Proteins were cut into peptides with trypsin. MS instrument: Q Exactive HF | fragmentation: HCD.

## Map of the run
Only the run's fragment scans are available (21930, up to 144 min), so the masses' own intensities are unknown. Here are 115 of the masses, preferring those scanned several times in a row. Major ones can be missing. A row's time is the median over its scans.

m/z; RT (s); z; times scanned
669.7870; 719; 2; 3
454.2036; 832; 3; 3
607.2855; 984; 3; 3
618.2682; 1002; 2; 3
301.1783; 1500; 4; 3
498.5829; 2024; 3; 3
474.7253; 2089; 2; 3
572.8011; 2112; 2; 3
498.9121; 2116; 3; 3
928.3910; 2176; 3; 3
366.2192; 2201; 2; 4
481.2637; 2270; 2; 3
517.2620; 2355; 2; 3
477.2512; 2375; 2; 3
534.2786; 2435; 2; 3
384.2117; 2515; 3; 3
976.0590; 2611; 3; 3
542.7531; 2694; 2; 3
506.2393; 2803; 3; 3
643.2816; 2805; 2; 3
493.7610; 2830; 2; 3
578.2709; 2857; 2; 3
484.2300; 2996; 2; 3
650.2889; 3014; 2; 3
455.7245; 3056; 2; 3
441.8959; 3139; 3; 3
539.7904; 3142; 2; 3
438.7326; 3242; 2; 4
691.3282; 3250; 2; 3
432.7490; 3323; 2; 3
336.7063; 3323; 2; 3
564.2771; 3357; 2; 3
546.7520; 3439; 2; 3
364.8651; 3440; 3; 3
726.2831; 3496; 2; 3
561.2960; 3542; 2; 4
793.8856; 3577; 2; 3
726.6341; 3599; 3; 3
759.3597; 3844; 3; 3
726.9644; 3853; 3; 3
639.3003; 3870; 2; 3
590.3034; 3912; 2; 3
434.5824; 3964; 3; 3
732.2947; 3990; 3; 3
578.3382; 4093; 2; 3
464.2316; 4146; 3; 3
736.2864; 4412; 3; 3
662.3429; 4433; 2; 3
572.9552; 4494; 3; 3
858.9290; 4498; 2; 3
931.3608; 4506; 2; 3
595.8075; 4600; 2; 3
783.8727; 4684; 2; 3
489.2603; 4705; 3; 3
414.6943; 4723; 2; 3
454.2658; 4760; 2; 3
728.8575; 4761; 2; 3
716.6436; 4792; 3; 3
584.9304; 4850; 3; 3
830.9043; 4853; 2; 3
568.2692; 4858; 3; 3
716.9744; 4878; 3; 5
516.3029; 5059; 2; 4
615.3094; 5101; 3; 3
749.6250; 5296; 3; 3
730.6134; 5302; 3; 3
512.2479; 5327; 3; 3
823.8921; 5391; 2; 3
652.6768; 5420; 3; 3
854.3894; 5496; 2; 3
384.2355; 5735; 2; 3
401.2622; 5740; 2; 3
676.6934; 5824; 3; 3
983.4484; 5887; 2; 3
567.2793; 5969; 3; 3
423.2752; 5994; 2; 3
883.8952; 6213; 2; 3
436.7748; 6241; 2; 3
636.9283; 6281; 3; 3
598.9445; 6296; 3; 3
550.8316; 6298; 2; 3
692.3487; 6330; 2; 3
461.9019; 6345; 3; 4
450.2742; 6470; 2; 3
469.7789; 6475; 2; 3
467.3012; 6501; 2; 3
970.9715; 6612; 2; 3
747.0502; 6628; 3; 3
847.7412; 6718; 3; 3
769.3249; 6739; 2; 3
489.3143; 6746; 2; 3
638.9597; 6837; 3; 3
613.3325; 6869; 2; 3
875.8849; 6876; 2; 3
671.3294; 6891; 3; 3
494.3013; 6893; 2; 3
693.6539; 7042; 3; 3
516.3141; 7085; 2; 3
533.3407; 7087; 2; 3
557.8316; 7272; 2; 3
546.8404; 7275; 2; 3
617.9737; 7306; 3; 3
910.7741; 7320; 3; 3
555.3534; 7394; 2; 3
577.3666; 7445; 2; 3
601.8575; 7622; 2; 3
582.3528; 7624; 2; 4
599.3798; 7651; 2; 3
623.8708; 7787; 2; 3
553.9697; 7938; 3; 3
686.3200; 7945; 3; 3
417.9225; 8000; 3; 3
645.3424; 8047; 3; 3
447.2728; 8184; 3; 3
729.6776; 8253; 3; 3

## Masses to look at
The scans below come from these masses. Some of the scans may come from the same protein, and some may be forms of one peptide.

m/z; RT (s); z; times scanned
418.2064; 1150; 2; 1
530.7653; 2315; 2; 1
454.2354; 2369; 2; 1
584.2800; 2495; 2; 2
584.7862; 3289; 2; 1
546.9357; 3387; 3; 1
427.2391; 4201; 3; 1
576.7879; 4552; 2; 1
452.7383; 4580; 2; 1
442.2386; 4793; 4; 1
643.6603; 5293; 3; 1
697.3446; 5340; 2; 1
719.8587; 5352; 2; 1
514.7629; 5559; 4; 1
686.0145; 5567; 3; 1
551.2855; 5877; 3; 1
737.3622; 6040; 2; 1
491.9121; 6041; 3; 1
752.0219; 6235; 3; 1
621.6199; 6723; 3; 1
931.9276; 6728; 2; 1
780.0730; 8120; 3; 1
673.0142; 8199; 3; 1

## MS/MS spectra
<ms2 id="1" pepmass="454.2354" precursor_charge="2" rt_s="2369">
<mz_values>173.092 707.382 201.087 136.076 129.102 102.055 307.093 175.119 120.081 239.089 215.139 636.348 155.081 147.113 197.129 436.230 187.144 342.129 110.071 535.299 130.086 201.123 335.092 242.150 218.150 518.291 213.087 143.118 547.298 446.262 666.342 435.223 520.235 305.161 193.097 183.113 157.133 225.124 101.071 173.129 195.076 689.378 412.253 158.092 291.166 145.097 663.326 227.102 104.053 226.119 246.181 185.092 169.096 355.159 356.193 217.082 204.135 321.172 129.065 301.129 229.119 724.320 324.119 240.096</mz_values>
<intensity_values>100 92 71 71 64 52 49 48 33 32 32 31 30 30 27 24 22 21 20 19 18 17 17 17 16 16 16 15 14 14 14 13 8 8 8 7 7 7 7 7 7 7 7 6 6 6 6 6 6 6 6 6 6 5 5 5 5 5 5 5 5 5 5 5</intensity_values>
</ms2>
Explained peaks: 175.119 y1, 436.230 y3, 535.299 y4, 636.348 y5, 707.382 y6, 201.087 b2, 158.092 y1-NH3, 305.161 y2-NH3, 689.378 y6-H2O, 355.159 b4-H2O, 173.092 a2, 102.055 immonium E, 120.081 immonium F
Peptide matches:
1. AEATVNFR | confident

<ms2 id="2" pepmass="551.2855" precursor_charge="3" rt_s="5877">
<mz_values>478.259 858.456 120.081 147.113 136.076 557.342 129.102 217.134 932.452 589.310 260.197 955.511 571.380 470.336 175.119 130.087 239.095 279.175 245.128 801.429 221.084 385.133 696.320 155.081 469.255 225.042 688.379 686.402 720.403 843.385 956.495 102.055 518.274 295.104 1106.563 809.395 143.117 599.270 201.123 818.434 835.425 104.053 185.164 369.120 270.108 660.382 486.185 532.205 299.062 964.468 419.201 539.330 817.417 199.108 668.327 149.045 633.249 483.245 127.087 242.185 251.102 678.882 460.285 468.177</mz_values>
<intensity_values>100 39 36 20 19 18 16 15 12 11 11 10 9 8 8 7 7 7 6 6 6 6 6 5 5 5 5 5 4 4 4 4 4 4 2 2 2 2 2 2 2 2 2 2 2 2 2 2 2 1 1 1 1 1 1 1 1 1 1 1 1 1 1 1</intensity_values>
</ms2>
Explained peaks: 175.119 y1, 460.285 y4, 557.342 y5, 279.175 y5²⁺, 720.403 y6, 835.425 y7, 964.468 y8, 419.201 b3, 518.274 b4, 589.310 b5, 688.379 b6, 817.417 b7, 932.452 b8, 539.330 y5-H2O, 660.382 a6, 102.055 immonium E, 120.081 immonium F, 136.076 immonium Y
Peptide matches:
1. RFDVAVEDYPTLAR | confident

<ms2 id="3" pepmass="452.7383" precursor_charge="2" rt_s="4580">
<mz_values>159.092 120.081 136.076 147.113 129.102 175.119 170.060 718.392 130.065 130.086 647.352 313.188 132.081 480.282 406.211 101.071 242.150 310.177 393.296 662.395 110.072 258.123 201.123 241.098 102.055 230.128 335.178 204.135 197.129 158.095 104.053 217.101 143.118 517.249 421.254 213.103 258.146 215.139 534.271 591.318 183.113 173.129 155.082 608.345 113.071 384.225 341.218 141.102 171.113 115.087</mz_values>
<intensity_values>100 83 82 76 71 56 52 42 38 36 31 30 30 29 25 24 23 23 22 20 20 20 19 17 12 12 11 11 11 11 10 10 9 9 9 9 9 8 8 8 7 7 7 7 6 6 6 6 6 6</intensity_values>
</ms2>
Explained peaks: 147.113 y1, 204.135 y2, 335.178 y3, 406.211 y4, 534.271 y5, 647.352 y6, 718.392 y7, 258.123 b2, 129.102 y1-H2O, 130.086 y1-NH3, 517.249 y5-NH3, 230.128 a2, 313.188 ALQ internal, 384.225 ALQA internal, 101.071 immonium Q, 104.053 immonium M, 159.092 immonium W
Peptide matches:
1. WALQAMGK | confident

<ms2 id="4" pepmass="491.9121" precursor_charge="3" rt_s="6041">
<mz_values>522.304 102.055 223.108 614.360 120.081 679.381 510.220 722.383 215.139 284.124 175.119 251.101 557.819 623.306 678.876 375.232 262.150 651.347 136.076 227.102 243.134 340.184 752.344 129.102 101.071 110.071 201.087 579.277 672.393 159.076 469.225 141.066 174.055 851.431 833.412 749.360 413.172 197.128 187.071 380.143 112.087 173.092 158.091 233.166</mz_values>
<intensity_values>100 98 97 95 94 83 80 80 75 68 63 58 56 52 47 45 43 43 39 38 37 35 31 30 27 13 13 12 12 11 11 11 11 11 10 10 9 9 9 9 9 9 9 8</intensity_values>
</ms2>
Explained peaks: 175.119 y1, 262.150 y2, 375.232 y3, 522.304 y4, 651.347 y5, 722.383 y6, 851.431 y7, 284.124 b3, 510.220 b5, 623.306 b6, 752.344 b7, 158.091 y1-NH3, 833.412 y7-H2O, 159.076 AD-CO internal, 173.092 EA-CO internal, 187.071 AD internal, 201.087 EA internal, 215.139 EL-CO internal, 227.102 PE internal, 243.134 EL internal, 340.184 PEL internal, 102.055 immonium E, 112.087 immonium R-NH3, 120.081 immonium F
Peptide matches:
1. PADPELEAEFLSR | confident

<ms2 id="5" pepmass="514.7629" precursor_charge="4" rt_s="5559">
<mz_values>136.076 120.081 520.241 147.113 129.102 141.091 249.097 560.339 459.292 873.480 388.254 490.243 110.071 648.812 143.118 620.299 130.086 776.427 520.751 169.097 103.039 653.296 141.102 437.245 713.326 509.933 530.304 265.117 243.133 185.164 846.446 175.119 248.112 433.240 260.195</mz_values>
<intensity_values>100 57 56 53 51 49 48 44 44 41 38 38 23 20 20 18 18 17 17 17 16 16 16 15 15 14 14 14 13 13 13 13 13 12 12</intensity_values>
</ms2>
Explained peaks: 147.113 y1, 260.195 y2, 388.254 y4, 459.292 y5, 560.339 y6, 520.241 b9²⁺, 620.299 b11²⁺, 648.812 b12²⁺, 713.326 b13²⁺, 129.102 y1-H2O, 130.086 y1-NH3, 110.071 immonium H
Peptide matches:
1. SDLHSLRDDVTGEATAAGLK | probable

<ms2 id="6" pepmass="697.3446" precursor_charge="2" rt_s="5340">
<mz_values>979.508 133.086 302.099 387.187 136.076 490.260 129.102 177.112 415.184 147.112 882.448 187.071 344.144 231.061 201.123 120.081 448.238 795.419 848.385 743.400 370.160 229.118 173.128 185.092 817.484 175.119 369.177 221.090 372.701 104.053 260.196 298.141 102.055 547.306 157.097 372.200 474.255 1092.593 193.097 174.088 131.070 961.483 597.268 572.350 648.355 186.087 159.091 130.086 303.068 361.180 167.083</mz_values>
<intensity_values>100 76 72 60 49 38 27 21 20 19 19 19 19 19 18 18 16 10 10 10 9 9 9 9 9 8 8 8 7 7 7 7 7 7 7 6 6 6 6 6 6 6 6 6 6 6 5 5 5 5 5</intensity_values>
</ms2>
Explained peaks: 147.112 y1, 448.238 y4, 547.306 y5, 648.355 y6, 795.419 y7, 882.448 y8, 979.508 y9, 490.260 y9²⁺, 1092.593 y10, 187.071 b2, 302.099 b3, 415.184 b4, 129.102 y1-H2O, 130.086 y1-NH3, 201.123 y2-NH3, 961.483 y9-H2O, 387.187 a4, 157.097 PS-CO internal, 167.083 PS-H2O internal, 185.092 PS internal, 229.118 DL internal, 231.061 DD internal, 344.144 DDL internal, 102.055 immonium E, 120.081 immonium F
Peptide matches:
1. ADDLPSFTVETAK | confident

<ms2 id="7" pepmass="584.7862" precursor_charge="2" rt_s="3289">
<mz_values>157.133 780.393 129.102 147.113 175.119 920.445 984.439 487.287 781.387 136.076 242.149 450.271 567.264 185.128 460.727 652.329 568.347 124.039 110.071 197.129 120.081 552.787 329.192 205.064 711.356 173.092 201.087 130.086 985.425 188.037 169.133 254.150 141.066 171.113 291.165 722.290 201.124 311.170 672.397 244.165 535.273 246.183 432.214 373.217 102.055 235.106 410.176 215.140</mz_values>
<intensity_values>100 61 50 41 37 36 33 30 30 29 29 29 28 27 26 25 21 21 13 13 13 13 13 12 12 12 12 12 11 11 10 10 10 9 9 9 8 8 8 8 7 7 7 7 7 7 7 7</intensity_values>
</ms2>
Explained peaks: 147.113 y1, 246.183 y2, 450.271 y4, 652.329 y6, 780.393 y8, 984.439 y10, 185.128 b2, 242.149 b3, 129.102 y1-H2O, 130.086 y1-NH3, 920.445 y10-CH4SO, 157.133 a2, 552.787 precursor-CH4SO²⁺, 120.081 immonium F
Peptide matches:
1. ALGM[Oxidation]GASDGFVK | confident

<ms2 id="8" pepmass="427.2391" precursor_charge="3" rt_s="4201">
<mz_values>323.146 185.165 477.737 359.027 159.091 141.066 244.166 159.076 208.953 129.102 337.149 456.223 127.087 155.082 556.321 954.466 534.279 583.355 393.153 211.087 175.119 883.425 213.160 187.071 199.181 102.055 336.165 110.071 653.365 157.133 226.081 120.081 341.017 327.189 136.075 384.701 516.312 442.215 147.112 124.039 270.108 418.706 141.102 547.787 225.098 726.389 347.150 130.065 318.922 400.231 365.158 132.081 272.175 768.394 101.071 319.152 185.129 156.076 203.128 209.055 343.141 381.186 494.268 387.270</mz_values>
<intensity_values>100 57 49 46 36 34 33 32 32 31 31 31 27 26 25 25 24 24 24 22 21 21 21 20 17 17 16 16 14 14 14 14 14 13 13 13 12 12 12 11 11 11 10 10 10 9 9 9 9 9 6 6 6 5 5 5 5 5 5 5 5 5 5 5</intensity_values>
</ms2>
Explained peaks: 175.119 y1, 387.270 y3, 516.312 y4, 653.365 y5, 327.189 y5²⁺, 768.394 y6, 384.701 y6²⁺, 883.425 y7, 442.215 y7²⁺, 954.466 y8, 477.737 y8²⁺, 534.279 y9²⁺, 213.160 b2, 185.165 a2, 102.055 immonium E, 110.071 immonium H
Peptide matches:
1. VLIADDHEIVR | confident

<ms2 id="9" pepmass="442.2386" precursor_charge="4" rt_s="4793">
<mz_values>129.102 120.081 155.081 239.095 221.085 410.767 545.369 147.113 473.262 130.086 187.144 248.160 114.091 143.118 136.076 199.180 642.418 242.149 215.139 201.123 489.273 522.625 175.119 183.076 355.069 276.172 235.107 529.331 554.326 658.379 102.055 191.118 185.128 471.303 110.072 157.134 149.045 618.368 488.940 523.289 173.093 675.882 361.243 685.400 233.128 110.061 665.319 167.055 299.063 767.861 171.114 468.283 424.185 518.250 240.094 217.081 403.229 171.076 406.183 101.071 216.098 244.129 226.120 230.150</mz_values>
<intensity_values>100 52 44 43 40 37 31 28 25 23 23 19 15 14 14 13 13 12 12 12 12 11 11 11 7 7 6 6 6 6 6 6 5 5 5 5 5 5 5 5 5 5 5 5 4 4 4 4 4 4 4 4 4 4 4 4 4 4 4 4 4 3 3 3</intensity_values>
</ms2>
Explained peaks: 147.113 y1, 248.160 y2, 361.243 y3, 545.369 y5, 410.767 y7²⁺, 468.283 y8²⁺, 554.326 y10²⁺, 618.368 y11²⁺, 675.882 y12²⁺, 488.940 y13³⁺, 522.625 y14³⁺, 129.102 y1-H2O, 130.086 y1-NH3, 230.150 y2-H2O, 183.076 b2-H2O, 102.055 a1, 173.093 a2, 120.081 immonium F
Peptide matches:
1. EATNDKATDFKAILTK | confident

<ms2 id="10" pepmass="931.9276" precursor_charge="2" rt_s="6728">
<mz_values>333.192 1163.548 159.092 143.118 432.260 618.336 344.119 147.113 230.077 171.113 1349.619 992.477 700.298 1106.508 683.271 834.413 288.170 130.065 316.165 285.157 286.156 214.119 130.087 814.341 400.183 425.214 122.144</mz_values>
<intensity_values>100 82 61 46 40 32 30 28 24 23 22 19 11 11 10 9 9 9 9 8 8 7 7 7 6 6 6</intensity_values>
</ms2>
Explained peaks: 147.113 y1, 333.192 y2, 432.260 y3, 618.336 y4, 834.413 y6, 992.477 y8, 1163.548 y10, 1349.619 y11, 171.113 b2, 285.157 b3, 400.183 b4, 700.298 b6, 130.087 y1-NH3, 316.165 y2-NH3, 683.271 b6-NH3, 143.118 a2, 214.119 VN internal, 230.077 ND internal, 286.156 WV internal, 344.119 NDN internal, 159.092 immonium W
Peptide matches:
1. AVNDNWGNGTSEWVWK | confident

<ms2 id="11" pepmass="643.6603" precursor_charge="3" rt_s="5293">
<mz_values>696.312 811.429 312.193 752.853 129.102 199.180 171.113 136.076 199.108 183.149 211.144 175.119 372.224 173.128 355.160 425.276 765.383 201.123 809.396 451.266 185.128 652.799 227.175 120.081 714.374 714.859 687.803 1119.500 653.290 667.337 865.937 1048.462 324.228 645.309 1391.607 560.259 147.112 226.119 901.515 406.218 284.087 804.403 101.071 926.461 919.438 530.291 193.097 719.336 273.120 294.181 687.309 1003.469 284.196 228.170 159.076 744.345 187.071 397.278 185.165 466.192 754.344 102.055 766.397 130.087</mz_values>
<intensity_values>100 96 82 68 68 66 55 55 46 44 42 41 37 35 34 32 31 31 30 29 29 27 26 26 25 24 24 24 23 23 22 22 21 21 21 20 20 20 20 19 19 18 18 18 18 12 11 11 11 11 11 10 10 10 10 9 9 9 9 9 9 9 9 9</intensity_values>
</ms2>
Explained peaks: 175.119 y1, 451.266 y3, 667.337 y5, 804.403 y6, 919.438 y7, 1048.462 y8, 1119.500 y9, 560.259 y9²⁺, 652.799 y11²⁺, 1391.607 y12, 696.312 y12²⁺, 752.853 y13²⁺, 809.396 y14²⁺, 865.937 y15²⁺, 199.108 b2, 312.193 b3, 425.276 b4, 687.309 y12-H2O²⁺, 687.803 y12-NH3²⁺, 744.345 y13-NH3²⁺, 294.181 b3-H2O, 171.113 a2, 284.196 a3, 397.278 a4, 173.128 IS-CO internal, 183.149 PL-CO internal, 199.180 LI-CO internal, 201.123 IS internal, 211.144 PL internal, 227.175 LI internal, 273.120 SGQ internal, 324.228 PLI internal, 101.071 immonium Q, 102.055 immonium E, 136.076 immonium Y
Peptide matches:
1. TPLIISGQAEDHTDLYR | confident

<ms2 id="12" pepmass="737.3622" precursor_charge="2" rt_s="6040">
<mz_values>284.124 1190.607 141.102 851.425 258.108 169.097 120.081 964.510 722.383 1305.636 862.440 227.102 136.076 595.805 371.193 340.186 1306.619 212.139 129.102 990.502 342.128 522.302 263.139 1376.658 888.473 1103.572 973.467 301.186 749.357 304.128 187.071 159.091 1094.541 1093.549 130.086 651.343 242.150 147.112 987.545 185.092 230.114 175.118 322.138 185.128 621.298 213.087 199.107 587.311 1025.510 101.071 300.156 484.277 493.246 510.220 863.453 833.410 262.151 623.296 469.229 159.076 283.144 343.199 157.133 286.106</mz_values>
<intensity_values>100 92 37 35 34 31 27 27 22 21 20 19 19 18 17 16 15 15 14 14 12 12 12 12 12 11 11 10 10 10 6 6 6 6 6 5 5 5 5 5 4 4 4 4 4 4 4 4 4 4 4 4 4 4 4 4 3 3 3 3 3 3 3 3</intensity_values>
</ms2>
The same neutral mass as scan 4, in a different charge state and at about the same time. Shared peaks include scan 4's b5, b6, y1, y2, y4, y5, y6 and y7.
Explained peaks: 175.118 y1, 262.151 y2, 522.302 y4, 651.343 y5, 722.383 y6, 851.425 y7, 964.510 y8, 1093.549 y9, 1190.607 y10, 595.805 y10²⁺, 1305.636 y11, 1376.658 y12, 169.097 b2, 284.124 b3, 510.220 b5, 623.296 b6, 833.410 y7-H2O, 141.102 a2, 159.076 AD-CO internal, 185.092 DP-CO internal, 187.071 AD internal, 199.107 PE-CO internal, 213.087 DP internal, 227.102 PE internal, 340.186 PEL internal, 342.128 DPE internal, 469.229 PELE internal, 120.081 immonium F
Peptide matches:
1. PADPELEAEFLSR | confident

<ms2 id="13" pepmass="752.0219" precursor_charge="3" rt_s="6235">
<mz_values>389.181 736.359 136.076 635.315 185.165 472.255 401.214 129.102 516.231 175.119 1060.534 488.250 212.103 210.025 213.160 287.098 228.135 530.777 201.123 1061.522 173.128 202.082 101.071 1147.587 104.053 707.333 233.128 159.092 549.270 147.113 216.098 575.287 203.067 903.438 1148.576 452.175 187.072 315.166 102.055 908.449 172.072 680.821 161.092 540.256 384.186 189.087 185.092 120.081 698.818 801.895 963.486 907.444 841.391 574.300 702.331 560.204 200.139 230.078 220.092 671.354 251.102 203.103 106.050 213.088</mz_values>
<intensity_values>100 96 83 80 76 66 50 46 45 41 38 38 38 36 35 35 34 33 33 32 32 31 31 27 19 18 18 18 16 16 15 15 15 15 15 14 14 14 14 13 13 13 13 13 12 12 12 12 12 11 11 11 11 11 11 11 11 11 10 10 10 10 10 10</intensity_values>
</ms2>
Explained peaks: 175.119 y1, 401.214 y3, 472.255 y4, 635.315 y5, 736.359 y6, 963.486 y8, 1060.534 y9, 530.777 y9²⁺, 1147.587 y10, 574.300 y10²⁺, 172.072 b2, 287.098 b3, 384.186 y3-NH3, 680.821 y12-NH3²⁺, 102.055 immonium E, 136.076 immonium Y
Peptide matches:
1. GNDYSILNTESPNLTYAPER | confident

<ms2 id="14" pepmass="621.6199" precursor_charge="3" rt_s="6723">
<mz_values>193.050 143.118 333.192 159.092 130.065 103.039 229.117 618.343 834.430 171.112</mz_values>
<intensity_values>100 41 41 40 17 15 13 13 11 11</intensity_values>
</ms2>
Same neutral mass as scan 10, in a different charge state and at about the same time. The peaks in common include scan 10's b2, y2, y4 and y6.
Explained peaks: 333.192 y2, 618.343 y4, 834.430 y6, 171.112 b2, 143.118 a2, 159.092 immonium W
Peptide matches:
1. AVNDNWGNGTSEWVWK | probable

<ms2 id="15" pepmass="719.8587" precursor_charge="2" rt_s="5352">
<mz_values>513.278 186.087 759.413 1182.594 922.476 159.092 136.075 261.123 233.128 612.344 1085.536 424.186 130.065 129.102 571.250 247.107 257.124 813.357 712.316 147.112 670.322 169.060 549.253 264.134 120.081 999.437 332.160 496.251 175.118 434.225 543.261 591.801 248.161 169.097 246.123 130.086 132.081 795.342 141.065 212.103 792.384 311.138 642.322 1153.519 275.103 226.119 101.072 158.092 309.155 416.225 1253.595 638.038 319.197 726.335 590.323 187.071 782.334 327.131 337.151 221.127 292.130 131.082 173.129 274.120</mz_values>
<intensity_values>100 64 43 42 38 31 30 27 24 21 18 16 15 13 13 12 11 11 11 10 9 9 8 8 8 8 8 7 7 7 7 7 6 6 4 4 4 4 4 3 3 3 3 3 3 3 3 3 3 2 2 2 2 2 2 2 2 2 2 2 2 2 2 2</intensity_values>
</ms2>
Explained peaks: 175.118 y1, 416.225 y4, 513.278 y5, 612.344 y6, 759.413 y7, 922.476 y8, 1085.536 y9, 1182.594 y10, 591.801 y10²⁺, 186.087 b2, 257.124 b3, 496.251 y5-NH3, 169.060 b2-NH3, 337.151 b4-NH3, 158.092 a2, 169.097 AP internal, 233.128 PY-CO internal, 261.123 PY internal, 311.138 YF internal, 327.131 YY internal, 332.160 APY internal, 424.186 PYY internal, 670.322 PYYFV internal, 120.081 immonium F, 136.075 immonium Y
Peptide matches:
1. ANAPYYFVPGPSR | confident

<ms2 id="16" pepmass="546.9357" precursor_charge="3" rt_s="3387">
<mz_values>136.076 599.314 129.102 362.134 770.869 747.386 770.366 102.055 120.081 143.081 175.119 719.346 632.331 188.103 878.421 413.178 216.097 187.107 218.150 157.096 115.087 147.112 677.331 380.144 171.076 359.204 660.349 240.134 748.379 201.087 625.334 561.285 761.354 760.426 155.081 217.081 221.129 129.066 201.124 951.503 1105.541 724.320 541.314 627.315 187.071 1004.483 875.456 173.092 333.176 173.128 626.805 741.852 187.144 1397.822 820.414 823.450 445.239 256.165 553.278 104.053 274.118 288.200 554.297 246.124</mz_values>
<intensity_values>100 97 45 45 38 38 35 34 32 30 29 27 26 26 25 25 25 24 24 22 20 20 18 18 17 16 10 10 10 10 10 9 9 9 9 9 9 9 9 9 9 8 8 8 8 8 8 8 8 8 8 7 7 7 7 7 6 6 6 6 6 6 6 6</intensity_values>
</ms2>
Explained peaks: -
Peptide matches: no reliable match

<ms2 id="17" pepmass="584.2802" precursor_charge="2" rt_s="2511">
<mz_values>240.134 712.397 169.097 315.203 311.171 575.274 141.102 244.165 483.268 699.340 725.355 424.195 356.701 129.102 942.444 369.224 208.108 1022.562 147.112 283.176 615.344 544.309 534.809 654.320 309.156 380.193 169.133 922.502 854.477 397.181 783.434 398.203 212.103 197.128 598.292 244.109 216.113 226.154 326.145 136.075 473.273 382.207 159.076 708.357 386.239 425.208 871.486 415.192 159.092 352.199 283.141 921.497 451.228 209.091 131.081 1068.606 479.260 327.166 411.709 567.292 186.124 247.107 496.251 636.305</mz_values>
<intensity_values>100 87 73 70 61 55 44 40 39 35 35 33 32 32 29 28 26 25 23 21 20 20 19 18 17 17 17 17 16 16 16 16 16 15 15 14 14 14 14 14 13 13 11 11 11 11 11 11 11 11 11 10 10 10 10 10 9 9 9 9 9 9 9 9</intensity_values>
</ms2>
Explained peaks: 369.224 y3, 483.268 y4, 598.292 y5, 699.340 y6, 942.444 y8, 283.141 b3, 352.199 y3-NH3, 208.108 b2-H2O, 209.091 b2-NH3, 575.274 precursor-H2O²⁺, 159.092 immonium W
Peptide matches:
1. QPGWTDNPPR | confident

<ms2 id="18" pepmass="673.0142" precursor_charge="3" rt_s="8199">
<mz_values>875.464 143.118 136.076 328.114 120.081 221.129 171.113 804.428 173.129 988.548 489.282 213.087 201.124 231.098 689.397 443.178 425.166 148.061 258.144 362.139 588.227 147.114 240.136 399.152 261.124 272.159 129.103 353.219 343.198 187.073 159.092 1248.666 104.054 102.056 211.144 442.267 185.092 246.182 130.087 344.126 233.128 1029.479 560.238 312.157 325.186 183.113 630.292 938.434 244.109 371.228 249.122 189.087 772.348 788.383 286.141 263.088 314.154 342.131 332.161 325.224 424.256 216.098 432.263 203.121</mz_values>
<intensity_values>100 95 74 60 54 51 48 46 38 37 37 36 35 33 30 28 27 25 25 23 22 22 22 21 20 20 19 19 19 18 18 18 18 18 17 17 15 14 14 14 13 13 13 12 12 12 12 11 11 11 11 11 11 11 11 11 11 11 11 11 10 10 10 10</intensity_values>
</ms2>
Explained peaks: 147.114 y1, 246.182 y2, 432.263 y3, 489.282 y4, 689.397 y6, 804.428 y7, 875.464 y8, 988.548 y9, 1248.666 y11, 788.383 y14²⁺, 171.113 b2, 258.144 b3, 371.228 b4, 442.267 b5, 129.103 y1-H2O, 130.087 y1-NH3, 240.136 b3-H2O, 353.219 b4-H2O, 424.256 b5-H2O, 143.118 a2, 173.129 SL-CO internal, 183.113 SL-H2O internal, 185.092 PD-CO internal, 187.073 AD internal, 201.124 SL internal, 213.087 PD internal, 233.128 PY-CO internal, 244.109 GW internal, 261.124 PY internal, 272.159 SLA internal, 328.114 PDD internal, 399.152 APDD internal, 425.166 PDDP internal, 588.227 PDDPY internal, 136.076 immonium Y, 159.092 immonium W
Peptide matches:
1. AVSLAPDDPYIADSLGWVK | confident

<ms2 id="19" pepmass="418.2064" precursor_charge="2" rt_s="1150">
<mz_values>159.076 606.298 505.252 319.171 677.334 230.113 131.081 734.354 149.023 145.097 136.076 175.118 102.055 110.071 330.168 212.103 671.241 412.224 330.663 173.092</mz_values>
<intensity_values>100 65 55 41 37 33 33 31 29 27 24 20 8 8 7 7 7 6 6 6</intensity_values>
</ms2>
Explained peaks: 175.118 y1, 319.171 y3, 505.252 y4, 606.298 y5, 677.334 y6, 734.354 y7, 159.076 b2, 230.113 b3, 330.168 y6-H2O²⁺, 212.103 b3-H2O, 131.081 a2, 145.097 AT-CO internal, 173.092 AT internal
Peptide matches:
1. TGATWSGR | confident

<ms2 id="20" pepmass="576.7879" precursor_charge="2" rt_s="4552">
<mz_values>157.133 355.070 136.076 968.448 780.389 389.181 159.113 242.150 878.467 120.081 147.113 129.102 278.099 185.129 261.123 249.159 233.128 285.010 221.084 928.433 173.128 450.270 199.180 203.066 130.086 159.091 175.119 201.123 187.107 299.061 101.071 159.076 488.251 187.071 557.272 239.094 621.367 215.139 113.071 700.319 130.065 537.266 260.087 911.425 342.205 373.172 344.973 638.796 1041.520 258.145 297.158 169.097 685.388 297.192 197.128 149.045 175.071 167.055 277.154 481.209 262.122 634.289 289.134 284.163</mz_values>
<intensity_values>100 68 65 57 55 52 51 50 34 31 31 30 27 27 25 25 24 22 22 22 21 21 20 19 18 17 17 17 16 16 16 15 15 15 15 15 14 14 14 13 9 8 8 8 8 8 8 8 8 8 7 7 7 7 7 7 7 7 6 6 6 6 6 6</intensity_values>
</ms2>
Against scan 7, this peptide measures about 16.00 Da lighter. The peaks in common include that scan's b2, b3, y1, y4 and y8. Shifted by that mass: that scan's y10 to 968.448.
Explained peaks: 147.113 y1, 450.270 y4, 780.389 y8, 911.425 y9, 968.448 y10, 185.129 b2, 242.150 b3, 129.102 y1-H2O, 130.086 y1-NH3, 157.133 a2, 260.087 SDG internal, 120.081 immonium F
Peptide matches:
1. ALGMGASDGFVK | probable

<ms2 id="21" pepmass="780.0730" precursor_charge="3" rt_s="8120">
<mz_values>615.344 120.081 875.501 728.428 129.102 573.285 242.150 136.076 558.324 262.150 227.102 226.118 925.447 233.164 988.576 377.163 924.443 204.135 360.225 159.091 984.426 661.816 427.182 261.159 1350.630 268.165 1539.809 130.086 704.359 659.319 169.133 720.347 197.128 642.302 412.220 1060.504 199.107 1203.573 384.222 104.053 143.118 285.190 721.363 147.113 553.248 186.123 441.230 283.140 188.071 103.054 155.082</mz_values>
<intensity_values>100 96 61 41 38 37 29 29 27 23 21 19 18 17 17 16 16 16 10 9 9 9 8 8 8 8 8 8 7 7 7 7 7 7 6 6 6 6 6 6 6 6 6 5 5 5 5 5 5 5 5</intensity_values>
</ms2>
Explained peaks: 147.113 y1, 204.135 y2, 360.225 y4, 558.324 y6, 615.344 y7, 728.428 y8, 875.501 y9, 988.576 y10, 1539.809 y15, 242.150 b3, 1203.573 b12, 1350.630 b13, 129.102 y1-H2O, 130.086 y1-NH3, 186.123 y2-H2O, 285.190 y3-H2O, 155.082 GP internal, 199.107 PT internal, 233.164 FL-CO internal, 261.159 FL internal, 268.165 LGP internal, 412.220 PTGVG internal, 120.081 immonium F, 136.076 immonium Y
Peptide matches:
1. AGIADENKPYGSFLFLGPTGVGK | confident

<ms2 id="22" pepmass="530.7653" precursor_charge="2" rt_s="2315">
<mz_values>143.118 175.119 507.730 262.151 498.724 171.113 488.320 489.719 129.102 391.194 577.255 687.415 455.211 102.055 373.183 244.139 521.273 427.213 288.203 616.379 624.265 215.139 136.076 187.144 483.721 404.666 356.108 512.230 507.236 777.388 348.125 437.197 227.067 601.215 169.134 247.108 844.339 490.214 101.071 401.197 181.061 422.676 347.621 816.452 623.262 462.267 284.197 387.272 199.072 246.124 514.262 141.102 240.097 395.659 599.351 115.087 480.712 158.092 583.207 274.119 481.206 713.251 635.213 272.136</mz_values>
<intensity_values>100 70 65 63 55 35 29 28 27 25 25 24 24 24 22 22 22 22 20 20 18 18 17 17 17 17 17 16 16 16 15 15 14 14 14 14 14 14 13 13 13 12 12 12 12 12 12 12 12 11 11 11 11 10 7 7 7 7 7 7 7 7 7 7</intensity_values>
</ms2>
Explained peaks: 175.119 y1, 288.203 y2, 387.272 y3, 488.320 y4, 616.379 y5, 687.415 y6, 816.452 y7, 158.092 y1-NH3, 599.351 y5-NH3, 227.067 b2-H2O, 356.108 b3-H2O, 102.055 a1, 101.071 immonium Q
Peptide matches:
1. EDEAQTVLR | confident

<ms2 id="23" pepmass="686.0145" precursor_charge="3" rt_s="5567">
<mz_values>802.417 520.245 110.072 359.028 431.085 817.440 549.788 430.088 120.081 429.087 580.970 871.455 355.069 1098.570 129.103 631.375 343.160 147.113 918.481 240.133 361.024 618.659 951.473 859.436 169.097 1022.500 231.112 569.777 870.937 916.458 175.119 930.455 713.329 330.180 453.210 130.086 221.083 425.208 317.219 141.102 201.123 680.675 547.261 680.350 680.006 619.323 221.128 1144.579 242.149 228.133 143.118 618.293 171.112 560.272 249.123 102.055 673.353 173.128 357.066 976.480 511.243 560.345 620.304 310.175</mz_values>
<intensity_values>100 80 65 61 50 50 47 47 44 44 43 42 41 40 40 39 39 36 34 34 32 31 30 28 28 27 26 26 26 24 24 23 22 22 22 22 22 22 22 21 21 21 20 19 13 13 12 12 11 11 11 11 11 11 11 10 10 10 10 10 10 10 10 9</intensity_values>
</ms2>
The same neutral mass as scan 5, at another charge and at about the same time. Shared peaks include scan 5's b9²⁺, b11²⁺, b13²⁺, y1 and y6.
Explained peaks: 147.113 y1, 317.219 y3, 560.345 y6, 631.375 y7, 817.440 y9, 918.481 y10, 802.417 y16²⁺, 870.937 y17²⁺, 580.970 y17³⁺, 618.659 y18³⁺, 453.210 b4, 520.245 b9²⁺, 569.777 b10²⁺, 620.304 b11²⁺, 713.329 b13²⁺, 129.103 y1-H2O, 130.086 y1-NH3, 976.480 y19-NH3²⁺, 511.243 b9-H2O²⁺, 680.006 precursor-H2O³⁺, 680.350 precursor-NH3³⁺, 242.149 AGL internal, 102.055 immonium E, 110.072 immonium H
Peptide matches:
1. SDLHSLRDDVTGEATAAGLK | probable

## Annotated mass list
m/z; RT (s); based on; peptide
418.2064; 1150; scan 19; TGATWSGR
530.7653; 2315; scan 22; EDEAQTVLR
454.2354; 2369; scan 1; AEATVNFR
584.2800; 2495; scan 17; QPGWTDNPPR
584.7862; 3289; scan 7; ALGM[Oxidation]GASDGFVK
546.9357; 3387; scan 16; unlabelled
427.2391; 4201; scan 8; VLIADDHEIVR
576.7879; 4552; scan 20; ALGMGASDGFVK
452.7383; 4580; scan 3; WALQAMGK
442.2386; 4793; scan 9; EATNDKATDFKAILTK
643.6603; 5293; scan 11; TPLIISGQAEDHTDLYR
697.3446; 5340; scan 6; ADDLPSFTVETAK
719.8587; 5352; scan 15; ANAPYYFVPGPSR
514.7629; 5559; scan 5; SDLHSLRDDVTGEATAAGLK
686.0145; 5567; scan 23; SDLHSLRDDVTGEATAAGLK
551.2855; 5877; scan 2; RFDVAVEDYPTLAR
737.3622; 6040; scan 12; PADPELEAEFLSR
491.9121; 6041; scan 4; PADPELEAEFLSR
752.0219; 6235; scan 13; GNDYSILNTESPNLTYAPER
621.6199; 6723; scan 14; AVNDNWGNGTSEWVWK
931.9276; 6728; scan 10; AVNDNWGNGTSEWVWK
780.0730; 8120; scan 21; AGIADENKPYGSFLFLGPTGVGK
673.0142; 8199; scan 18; AVSLAPDDPYIADSLGWVK